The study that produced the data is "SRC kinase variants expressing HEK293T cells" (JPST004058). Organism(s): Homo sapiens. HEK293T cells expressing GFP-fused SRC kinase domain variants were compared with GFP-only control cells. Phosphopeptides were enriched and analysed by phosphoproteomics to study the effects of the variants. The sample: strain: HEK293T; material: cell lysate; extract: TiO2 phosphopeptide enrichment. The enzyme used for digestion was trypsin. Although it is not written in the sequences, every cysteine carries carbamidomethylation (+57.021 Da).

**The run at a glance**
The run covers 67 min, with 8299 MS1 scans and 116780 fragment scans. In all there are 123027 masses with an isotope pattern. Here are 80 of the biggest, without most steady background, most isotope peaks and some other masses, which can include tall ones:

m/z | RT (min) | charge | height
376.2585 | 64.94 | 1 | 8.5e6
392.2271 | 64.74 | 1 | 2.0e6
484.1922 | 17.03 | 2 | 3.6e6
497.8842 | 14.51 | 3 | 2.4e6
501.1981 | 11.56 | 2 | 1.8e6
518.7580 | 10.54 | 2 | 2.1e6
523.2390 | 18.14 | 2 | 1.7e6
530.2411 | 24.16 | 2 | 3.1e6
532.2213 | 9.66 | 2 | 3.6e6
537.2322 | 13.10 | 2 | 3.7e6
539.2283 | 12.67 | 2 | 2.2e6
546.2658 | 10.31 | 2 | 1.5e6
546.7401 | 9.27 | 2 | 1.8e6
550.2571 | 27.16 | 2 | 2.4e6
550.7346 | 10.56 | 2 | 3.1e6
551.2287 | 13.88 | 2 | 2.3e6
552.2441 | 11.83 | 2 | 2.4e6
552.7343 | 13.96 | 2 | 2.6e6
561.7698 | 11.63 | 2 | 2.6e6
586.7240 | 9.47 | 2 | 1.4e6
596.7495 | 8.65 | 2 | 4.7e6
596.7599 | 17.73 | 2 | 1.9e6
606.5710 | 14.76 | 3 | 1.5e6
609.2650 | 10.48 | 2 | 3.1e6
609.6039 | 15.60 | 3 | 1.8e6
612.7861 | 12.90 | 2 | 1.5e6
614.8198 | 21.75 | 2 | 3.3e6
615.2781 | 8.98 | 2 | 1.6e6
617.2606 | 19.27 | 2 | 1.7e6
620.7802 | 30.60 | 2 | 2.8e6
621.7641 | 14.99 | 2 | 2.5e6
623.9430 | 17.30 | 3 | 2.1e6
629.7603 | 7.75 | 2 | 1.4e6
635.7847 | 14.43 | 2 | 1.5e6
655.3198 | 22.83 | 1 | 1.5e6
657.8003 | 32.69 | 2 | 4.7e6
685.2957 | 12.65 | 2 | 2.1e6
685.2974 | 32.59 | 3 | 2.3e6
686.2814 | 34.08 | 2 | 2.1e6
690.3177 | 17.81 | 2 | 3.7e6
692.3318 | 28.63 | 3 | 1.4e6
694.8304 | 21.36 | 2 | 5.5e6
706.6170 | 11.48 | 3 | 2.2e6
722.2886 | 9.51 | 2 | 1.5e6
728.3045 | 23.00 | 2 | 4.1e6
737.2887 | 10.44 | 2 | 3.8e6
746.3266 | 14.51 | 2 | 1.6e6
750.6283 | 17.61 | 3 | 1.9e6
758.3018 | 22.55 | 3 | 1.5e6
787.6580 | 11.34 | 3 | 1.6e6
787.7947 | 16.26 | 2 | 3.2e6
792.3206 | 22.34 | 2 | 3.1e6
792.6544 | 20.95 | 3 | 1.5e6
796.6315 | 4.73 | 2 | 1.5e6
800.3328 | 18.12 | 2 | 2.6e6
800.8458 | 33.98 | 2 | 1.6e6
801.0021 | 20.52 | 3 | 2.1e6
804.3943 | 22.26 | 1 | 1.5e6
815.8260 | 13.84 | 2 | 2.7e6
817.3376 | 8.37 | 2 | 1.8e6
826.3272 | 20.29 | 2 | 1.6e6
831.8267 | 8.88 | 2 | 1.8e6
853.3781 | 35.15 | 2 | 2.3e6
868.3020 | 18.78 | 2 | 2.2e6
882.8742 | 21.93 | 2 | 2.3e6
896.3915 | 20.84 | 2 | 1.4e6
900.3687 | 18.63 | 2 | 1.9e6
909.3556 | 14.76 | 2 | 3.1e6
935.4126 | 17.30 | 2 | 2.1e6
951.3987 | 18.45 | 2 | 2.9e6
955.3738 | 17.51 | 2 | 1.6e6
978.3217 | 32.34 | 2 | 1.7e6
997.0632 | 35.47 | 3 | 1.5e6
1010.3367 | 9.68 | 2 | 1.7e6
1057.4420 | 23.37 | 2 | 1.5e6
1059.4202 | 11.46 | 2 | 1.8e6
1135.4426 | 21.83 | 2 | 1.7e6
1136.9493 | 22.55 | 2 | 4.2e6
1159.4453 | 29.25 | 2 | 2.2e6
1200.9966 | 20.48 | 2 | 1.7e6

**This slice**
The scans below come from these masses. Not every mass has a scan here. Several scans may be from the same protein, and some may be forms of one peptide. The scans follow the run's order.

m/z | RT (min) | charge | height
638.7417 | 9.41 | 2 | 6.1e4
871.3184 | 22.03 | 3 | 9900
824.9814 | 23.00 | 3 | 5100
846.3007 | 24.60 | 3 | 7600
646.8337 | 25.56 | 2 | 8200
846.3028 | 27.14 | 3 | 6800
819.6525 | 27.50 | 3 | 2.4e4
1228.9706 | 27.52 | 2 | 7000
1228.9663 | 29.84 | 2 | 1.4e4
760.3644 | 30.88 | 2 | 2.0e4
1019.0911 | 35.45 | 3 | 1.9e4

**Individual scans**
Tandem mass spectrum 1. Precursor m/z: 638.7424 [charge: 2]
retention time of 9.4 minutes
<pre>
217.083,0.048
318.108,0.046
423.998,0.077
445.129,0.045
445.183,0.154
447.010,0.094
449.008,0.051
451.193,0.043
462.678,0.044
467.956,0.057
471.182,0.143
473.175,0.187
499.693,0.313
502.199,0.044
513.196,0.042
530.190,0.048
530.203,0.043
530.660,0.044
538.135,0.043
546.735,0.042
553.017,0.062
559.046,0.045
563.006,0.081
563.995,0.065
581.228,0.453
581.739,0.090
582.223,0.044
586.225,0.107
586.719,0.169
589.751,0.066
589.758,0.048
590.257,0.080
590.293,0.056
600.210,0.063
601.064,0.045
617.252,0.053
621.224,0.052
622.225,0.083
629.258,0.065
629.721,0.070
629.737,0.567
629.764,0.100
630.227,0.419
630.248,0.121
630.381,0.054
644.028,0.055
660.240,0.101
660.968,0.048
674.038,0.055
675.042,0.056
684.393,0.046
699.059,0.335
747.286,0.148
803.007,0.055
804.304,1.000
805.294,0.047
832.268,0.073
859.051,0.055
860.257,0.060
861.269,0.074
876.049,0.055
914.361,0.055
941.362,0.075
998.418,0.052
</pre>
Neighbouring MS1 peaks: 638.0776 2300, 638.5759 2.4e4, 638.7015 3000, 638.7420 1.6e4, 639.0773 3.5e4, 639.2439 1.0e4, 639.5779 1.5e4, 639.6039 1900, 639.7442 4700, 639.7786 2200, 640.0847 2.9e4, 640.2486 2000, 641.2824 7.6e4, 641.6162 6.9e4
Identified fragments: 660.240 = y(5); 747.286 = y(6) +S; 804.304 = y(7) +G; 941.362 = y(8) +H; 471.182 = y(8)²⁺; 499.693 = y(9)²⁺ +G; 581.228 = y(10)²⁺ +Y; 473.175 = b(4); 530.203 = b(5) +G; 860.257 = b(7) +SY(ph); 462.678 = y(8)-NH3²⁺; 318.108 = b(3)-H2O; 445.183 = a(4); 502.199 = a(5); 832.268 = a(7); 589.751 = parent-H3PO4²⁺; 629.737 = parent-H2O²⁺; 630.227 = parent-NH3²⁺; 590.257 = parent-H3PO4²⁺+i
Best match: DYGHGSY(ph)GGQR
Conf.: 99%
Source protein: DBIRD complex subunit ZNF326 (ZNF326, Q5BKZ1)

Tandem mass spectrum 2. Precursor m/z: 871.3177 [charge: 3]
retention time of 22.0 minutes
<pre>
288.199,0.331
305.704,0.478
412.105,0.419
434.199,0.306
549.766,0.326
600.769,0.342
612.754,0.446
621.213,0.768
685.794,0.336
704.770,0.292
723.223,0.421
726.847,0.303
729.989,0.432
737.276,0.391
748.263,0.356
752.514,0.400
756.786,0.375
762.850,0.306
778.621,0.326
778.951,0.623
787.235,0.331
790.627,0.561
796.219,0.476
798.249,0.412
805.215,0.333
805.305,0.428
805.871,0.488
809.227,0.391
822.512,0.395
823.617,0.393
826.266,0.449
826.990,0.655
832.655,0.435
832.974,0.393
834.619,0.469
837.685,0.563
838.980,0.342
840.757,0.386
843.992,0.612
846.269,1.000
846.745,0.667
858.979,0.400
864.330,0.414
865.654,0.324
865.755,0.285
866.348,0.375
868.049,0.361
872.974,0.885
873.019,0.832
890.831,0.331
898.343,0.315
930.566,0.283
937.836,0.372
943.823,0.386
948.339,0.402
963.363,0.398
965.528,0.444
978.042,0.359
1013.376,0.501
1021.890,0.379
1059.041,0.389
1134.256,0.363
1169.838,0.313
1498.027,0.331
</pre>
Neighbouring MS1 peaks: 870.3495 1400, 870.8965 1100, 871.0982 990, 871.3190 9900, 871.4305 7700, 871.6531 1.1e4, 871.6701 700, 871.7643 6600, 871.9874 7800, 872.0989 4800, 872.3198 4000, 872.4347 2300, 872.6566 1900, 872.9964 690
Identified fragments: 621.213 = y(10)²⁺; 756.786 = y(12)²⁺ +RD; 778.621 = y(21)³⁺; 832.974 = y(22)³⁺ +Y; 748.263 = y(12)-NH3²⁺; 865.654 = parent-NH3³⁺; 778.951 = y(21)³⁺+i
Best match: DYGPGSYGGMDRDY(ph)GHGSY(ph)GGQR
Conf.: 20%
Not ruled out: DY(ph)GPGSYGGMDRDY(ph)GHGSYGGQR (prob. 10%); DY(ph)GPGSY(ph)GGMDRDYGHGSYGGQR (prob. 10%); DY(ph)GPGSYGGMDRDYGHGSY(ph)GGQR (prob. 5%)
Too few site-determining ions to place the modification firmly.
Source protein: DBIRD complex subunit ZNF326 (ZNF326, Q5BKZ1), if the peptide is right

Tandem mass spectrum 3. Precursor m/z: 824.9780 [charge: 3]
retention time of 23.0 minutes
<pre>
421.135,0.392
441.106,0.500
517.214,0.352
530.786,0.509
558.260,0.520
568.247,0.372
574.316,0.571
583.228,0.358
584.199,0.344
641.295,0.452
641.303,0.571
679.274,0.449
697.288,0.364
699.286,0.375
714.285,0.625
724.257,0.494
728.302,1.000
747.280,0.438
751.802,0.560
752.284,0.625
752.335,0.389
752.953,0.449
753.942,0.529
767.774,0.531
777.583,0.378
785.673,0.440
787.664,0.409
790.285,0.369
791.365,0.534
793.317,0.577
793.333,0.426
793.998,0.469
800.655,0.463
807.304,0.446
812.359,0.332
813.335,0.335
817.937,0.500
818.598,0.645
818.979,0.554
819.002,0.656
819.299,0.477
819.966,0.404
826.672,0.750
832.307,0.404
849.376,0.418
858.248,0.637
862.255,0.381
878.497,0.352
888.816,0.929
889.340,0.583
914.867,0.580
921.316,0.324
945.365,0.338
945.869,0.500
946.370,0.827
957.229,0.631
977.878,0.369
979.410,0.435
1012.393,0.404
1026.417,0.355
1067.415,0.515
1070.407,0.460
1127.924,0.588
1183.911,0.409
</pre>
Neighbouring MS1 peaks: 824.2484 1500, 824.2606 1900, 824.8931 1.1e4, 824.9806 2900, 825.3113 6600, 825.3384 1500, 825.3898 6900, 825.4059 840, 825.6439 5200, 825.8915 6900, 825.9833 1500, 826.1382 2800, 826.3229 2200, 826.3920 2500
Identified fragments: 724.257 = y(14)²⁺; 767.774 = y(15)²⁺ +S; 888.816 = y(17)²⁺ +NQ; 945.365 = y(18)²⁺ +L; 1070.407 = y(20)²⁺ +SY; 1127.924 = y(21)²⁺ +D; 752.284 = y(21)³⁺; 421.135 = b(4); 584.199 = b(5) +Y; 697.288 = b(6) +L; 1026.417 = b(9) +NQS; 679.274 = b(6)-H2O; 793.317 = b(7)-H2O; 818.979 = parent-H2O³⁺; 819.299 = parent-NH3³⁺; 945.869 = y(18)²⁺+i; 946.370 = y(18)²⁺+2i
Best match: SMDSYLNQSY(ph)GM(ox)DNHSGGGGGSR
Conf.: 85%
Source protein: DBIRD complex subunit ZNF326 (ZNF326, Q5BKZ1)

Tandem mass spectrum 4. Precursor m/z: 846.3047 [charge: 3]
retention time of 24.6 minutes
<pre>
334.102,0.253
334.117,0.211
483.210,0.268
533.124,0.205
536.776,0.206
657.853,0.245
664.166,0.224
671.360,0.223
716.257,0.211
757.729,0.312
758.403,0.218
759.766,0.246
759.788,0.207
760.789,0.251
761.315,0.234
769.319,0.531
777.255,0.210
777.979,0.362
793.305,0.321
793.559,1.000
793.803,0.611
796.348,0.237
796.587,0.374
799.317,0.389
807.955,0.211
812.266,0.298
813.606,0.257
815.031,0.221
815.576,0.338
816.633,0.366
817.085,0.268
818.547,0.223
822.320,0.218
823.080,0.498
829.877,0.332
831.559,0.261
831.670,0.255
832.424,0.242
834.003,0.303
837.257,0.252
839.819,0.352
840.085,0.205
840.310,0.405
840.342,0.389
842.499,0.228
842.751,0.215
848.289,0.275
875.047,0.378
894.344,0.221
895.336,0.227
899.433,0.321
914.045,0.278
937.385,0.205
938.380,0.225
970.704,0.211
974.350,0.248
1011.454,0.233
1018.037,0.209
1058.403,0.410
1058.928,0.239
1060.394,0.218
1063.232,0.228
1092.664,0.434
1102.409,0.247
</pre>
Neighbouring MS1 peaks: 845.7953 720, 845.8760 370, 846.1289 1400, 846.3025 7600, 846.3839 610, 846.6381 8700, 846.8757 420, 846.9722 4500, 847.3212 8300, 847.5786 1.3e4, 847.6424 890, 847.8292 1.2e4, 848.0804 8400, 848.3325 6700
Identified fragments: 716.257 = y(14)²⁺; 759.766 = y(15)²⁺ +S; 937.385 = y(18)²⁺ +LNQ; 1102.409 = y(20)²⁺ +SY(ph); 334.102 = b(3) +SMD; 664.166 = b(5) +SY(ph); 777.255 = b(6) +L; 840.310 = parent-H2O³⁺
Best match: SMDSY(ph)LNQSYGMDNHS(ph)GGGGGSR
Conf.: 25%
Not ruled out: SMDSY(ph)LNQSY(ph)GMDNHSGGGGGSR (prob. 25%)
Too few site-determining ions to place the modification firmly.
Source protein: DBIRD complex subunit ZNF326 (ZNF326, Q5BKZ1), if the peptide is right

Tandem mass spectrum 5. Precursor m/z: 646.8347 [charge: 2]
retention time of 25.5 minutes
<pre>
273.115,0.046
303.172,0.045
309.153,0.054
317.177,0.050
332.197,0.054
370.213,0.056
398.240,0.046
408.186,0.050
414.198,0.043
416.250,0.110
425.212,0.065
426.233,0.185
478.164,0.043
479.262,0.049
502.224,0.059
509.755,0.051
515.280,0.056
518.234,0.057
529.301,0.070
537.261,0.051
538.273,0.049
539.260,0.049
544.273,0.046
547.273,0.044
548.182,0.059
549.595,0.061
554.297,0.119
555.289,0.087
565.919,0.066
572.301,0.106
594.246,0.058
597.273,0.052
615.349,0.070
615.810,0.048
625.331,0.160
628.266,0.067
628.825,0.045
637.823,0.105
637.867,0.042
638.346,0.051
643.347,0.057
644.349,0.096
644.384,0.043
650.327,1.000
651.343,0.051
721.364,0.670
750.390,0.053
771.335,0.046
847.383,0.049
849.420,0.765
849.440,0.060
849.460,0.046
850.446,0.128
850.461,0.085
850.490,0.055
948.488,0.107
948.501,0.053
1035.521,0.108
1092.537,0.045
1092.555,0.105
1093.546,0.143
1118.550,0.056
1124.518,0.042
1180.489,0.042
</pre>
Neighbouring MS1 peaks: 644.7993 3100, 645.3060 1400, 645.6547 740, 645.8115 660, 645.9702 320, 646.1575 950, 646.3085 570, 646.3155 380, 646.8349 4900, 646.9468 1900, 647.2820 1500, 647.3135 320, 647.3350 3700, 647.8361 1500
Identified fragments: 303.172 = y(3) +GAR; 650.327 = y(6) +PSY; 721.364 = y(7) +A; 849.420 = y(8) +Q; 425.212 = y(8)²⁺; 948.488 = y(9) +V; 1035.521 = y(10) +S; 1092.537 = y(11) +G; 572.301 = b(6); 643.347 = b(7) +A; 1118.550 = b(12); 509.755 = y(10)-NH3²⁺; 426.233 = b(5)-H2O; 554.297 = b(6)-H2O; 625.331 = b(7)-H2O; 615.349 = a(7); 637.823 = parent-H2O²⁺
Best match: SLGSVQAPSYGAR
Conf.: 90%
Source protein: Keratin, type I cytoskeletal 18 (KRT18, P05783) (or a close relative)

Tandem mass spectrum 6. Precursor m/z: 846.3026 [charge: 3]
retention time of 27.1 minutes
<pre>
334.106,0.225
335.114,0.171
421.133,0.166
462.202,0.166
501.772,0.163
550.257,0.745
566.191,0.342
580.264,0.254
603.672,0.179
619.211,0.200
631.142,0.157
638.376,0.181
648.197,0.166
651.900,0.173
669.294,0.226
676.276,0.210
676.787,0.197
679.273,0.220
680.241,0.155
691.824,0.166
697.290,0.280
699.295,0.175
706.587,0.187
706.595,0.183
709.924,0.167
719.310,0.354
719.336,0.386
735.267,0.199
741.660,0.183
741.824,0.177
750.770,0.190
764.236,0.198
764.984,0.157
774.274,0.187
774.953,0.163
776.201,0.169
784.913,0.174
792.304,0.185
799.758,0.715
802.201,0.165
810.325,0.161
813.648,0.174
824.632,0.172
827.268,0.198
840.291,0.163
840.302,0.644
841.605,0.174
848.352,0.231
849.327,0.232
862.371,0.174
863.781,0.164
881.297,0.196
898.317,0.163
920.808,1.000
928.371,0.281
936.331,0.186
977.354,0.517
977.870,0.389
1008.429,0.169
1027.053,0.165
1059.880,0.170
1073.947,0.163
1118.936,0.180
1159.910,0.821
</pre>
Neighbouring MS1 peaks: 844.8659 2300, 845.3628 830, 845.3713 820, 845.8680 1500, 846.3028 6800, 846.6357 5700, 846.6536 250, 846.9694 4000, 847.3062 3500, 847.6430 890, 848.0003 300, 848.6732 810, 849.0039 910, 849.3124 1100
Against scan 3, this peptide measures about 63.97 Da heavier. The peaks in common include that scan's b(4) and b(6). Moved by the same mass, divided by the ion's charge: scan 3's y(15)²⁺ to 799.758, y(17)²⁺ to 920.808, y(18)²⁺ to 977.354, y(21)²⁺ to 1159.910.
Identified fragments: 799.758 = y(15)²⁺; 863.781 = y(16)²⁺ +Q; 920.808 = y(17)²⁺ +N; 977.354 = y(18)²⁺ +L; 735.267 = y(20)³⁺ +SY; 1159.910 = y(21)²⁺ +D; 334.106 = b(3) +SMD; 421.133 = b(4) +S; 697.290 = b(6) +YL; 750.770 = y(15)-H3PO4²⁺; 928.371 = y(18)-H3PO4²⁺; 566.191 = b(5)-H2O; 679.273 = b(6)-H2O; 669.294 = a(6); 813.648 = parent-H3PO4³⁺; 840.302 = parent-H2O³⁺
Best match: SMDSYLNQSY(ph)GMDNHS(ph)GGGGGSR
Conf.: 60%
Not ruled out: SMDSYLNQSYGMDNHS(ph)GGGGGS(ph)R (prob. 15%); SMDSYLNQSY(ph)GMDNHSGGGGGS(ph)R (prob. 5%); SMDSYLNQS(ph)YGMDNHS(ph)GGGGGSR (prob. 5%)
Too few site-determining ions to place the modification firmly.
Source protein: DBIRD complex subunit ZNF326 (ZNF326, Q5BKZ1)

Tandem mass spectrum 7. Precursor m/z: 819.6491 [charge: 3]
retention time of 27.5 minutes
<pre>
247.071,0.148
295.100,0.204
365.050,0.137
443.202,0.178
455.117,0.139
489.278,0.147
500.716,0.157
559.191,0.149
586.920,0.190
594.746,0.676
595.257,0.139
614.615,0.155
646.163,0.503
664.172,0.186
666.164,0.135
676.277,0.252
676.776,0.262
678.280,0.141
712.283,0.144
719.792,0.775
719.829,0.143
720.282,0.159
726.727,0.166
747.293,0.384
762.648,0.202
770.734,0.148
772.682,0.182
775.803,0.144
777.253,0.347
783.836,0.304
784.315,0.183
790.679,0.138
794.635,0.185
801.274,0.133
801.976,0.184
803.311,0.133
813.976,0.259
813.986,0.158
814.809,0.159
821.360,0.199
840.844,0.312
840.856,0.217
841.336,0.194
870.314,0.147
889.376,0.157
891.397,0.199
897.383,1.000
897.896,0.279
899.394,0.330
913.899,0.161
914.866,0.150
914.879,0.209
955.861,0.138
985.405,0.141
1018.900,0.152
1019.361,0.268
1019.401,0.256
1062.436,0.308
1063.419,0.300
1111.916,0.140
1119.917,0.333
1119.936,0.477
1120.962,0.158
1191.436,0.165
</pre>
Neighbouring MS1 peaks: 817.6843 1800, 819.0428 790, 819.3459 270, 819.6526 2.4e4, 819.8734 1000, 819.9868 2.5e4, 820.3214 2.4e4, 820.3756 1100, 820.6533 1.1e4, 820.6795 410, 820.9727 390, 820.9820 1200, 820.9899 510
Identified fragments: 443.202 = y(10)²⁺; 500.716 = y(11)²⁺ +D; 594.746 = y(13)²⁺ +GM; 676.277 = y(14)²⁺ +Y; 719.792 = y(15)²⁺ +S; 783.836 = y(16)²⁺ +Q; 840.844 = y(17)²⁺ +N; 897.383 = y(18)²⁺ +L; 1018.900 = y(19)²⁺ +Y(ph); 1062.436 = y(20)²⁺ +S; 1119.936 = y(21)²⁺ +D; 664.172 = b(5); 777.253 = b(6) +L; 1019.361 = b(8) +NQ; 646.163 = b(5)-H2O; 813.976 = parent-NH3³⁺; 676.776 = y(14)²⁺+i; 1019.401 = y(19)²⁺+i
Best match: SMDSY(ph)LNQSYGMDNHSGGGGGSR
Conf.: 99%
Source protein: DBIRD complex subunit ZNF326 (ZNF326, Q5BKZ1)

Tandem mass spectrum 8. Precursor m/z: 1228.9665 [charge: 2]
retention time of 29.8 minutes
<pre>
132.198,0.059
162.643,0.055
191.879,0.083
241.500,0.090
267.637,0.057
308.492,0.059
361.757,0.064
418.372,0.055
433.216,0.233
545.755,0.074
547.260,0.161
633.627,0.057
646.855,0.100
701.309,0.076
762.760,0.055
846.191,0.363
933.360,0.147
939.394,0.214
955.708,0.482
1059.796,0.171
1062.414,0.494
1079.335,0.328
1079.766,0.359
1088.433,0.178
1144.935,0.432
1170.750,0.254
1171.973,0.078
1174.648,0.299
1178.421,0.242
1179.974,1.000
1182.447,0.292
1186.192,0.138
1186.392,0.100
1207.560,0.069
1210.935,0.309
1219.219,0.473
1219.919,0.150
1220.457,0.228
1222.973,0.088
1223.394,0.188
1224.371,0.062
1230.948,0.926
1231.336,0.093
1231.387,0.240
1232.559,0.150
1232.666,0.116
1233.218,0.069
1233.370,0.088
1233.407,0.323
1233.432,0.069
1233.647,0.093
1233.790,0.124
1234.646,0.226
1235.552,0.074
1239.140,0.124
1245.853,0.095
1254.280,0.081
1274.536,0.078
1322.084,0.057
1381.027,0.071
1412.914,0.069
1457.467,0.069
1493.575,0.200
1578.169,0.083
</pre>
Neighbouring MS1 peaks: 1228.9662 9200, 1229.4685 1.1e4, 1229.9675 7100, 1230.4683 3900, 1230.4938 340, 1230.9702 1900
Identified fragments: 433.216 = y(5); 547.260 = y(7) +GG; 1062.414 = y(20)²⁺; 939.394 = b(8); 1179.974 = parent-H3PO4²⁺; 1220.457 = parent-NH3²⁺
Best match: SMDSYLNQSYGMDNHS(ph)GGGGGSR
Conf.: 35%
Not ruled out: SMDSYLNQSY(ph)GMDNHSGGGGGSR (prob. 15%)
Too few site-determining ions to place the modification firmly.
Source protein: DBIRD complex subunit ZNF326 (ZNF326, Q5BKZ1), if the peptide is right

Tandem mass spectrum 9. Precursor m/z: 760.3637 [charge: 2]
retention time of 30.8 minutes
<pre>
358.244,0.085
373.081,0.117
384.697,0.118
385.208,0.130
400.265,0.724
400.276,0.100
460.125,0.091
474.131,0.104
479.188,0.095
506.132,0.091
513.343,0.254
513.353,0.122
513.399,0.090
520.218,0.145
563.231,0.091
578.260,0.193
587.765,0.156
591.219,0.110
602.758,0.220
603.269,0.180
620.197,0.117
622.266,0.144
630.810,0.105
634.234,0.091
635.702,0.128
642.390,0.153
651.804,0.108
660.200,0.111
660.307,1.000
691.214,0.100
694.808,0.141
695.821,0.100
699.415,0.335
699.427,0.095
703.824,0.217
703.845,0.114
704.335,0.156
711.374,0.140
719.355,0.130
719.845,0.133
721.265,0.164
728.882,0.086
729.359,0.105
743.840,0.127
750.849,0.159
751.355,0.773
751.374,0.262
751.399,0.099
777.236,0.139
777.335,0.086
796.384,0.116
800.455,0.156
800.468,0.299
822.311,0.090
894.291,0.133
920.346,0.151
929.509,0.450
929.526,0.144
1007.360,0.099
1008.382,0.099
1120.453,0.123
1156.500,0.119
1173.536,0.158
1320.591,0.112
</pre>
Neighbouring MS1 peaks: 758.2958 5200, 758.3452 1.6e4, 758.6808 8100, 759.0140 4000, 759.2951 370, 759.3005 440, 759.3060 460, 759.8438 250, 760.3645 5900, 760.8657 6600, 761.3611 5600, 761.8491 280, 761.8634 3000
Identified fragments: 400.265 = y(3) +PRK; 513.353 = y(4) +I; 642.390 = y(5) +E; 699.415 = y(6) +G; 800.468 = y(7) +T; 929.509 = y(8) +E; 660.307 = y(10)²⁺ +FY(ph); 703.824 = y(11)²⁺ +S; 591.219 = b(4); 1007.360 = b(8); 1120.453 = b(9) +I; 578.260 = y(9)-NH3²⁺; 651.804 = y(10)-NH3²⁺; 694.808 = y(11)-H2O²⁺; 563.231 = a(4); 711.374 = parent-H3PO4²⁺; 751.355 = parent-H2O²⁺; 373.081 = internal-Y(ph)E
Best match: LSFY(ph)ETGEIPRK
Conf.: 98%
Source protein: Nucleolar protein 56 (NOP56, O00567)

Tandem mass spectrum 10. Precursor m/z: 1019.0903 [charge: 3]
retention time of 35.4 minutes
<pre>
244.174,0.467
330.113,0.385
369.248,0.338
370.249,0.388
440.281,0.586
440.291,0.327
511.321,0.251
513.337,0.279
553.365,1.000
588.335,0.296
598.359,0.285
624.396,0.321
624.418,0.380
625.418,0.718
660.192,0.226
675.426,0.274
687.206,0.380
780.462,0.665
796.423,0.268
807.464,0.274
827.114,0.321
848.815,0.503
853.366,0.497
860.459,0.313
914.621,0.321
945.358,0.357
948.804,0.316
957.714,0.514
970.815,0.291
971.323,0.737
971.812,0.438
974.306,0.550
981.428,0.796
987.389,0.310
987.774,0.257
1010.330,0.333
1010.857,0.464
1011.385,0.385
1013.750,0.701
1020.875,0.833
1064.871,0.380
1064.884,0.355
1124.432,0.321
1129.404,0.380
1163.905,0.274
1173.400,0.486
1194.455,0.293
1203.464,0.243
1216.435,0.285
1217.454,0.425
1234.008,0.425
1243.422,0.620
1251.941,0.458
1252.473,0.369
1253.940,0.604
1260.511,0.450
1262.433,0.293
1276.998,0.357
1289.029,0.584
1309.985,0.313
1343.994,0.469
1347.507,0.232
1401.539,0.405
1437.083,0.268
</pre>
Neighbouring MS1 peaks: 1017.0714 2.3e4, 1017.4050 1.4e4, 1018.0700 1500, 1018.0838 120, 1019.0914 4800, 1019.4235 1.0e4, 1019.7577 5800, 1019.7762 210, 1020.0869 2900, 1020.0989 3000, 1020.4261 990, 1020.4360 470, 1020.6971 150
Identified fragments: 588.335 = y(5); 1064.884 = y(17)²⁺; 1129.404 = y(18)²⁺ +E; 1216.435 = y(20)²⁺ +SS; 1251.941 = y(21)²⁺ +A; 1343.994 = y(23)²⁺ +AL; 957.714 = y(25)³⁺ +AL; 369.248 = b(4); 440.291 = b(5) +A; 553.365 = b(6) +L; 624.418 = b(7) +A; 1163.905 = y(19)-H2O²⁺; 1243.422 = y(21)-NH3²⁺; 780.462 = b(9)-H2O
Best match: LAALALASSENSSS(ph)T(ph)PEECEEMSEKPK
Conf.: 20%
Not ruled out: LAALALASSENSS(ph)ST(ph)PEECEEMSEKPK (prob. 10%); LAALALASSENS(ph)SST(ph)PEECEEMSEKPK (prob. 10%); LAALALASSENSS(ph)S(ph)TPEECEEMSEKPK (prob. 5%)
Too few site-determining ions to place the modification firmly.
Source protein: Nucleolar protein 56 (NOP56, O00567), if the peptide is right

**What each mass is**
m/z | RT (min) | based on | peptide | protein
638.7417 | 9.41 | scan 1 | DYGHGSY(ph)GGQR | ZNF326
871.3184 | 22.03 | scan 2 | DYGPGSYGGMDRDY(ph)GHGSY(ph)GGQR (only a guess) | ZNF326, if the peptide is right
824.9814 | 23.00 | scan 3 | SMDSYLNQSY(ph)GM(ox)DNHSGGGGGSR | ZNF326
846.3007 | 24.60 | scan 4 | SMDSY(ph)LNQSYGMDNHS(ph)GGGGGSR (only a guess) | ZNF326, if the peptide is right
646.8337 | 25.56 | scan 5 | SLGSVQAPSYGAR | KRT18 (or a close relative)
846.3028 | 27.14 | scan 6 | SMDSYLNQSY(ph)GMDNHS(ph)GGGGGSR (site uncertain) | ZNF326
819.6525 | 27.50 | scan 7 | SMDSY(ph)LNQSYGMDNHSGGGGGSR | ZNF326
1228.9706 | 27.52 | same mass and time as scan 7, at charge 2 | SMDSY(ph)LNQSYGMDNHSGGGGGSR | ZNF326
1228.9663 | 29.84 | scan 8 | SMDSYLNQSYGMDNHS(ph)GGGGGSR (only a guess) | ZNF326, if the peptide is right
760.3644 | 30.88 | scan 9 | LSFY(ph)ETGEIPRK | NOP56
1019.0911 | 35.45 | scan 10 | LAALALASSENSSS(ph)T(ph)PEECEEMSEKPK (only a guess) | NOP56, if the peptide is right

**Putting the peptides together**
- Scans 1, 3, 6 and 7: 2 peptides of DBIRD complex subunit ZNF326 (ZNF326, Q5BKZ1). These scans cover residues 37-70 of its 582 residues. Scans 2, 4 and 8 may belong here too.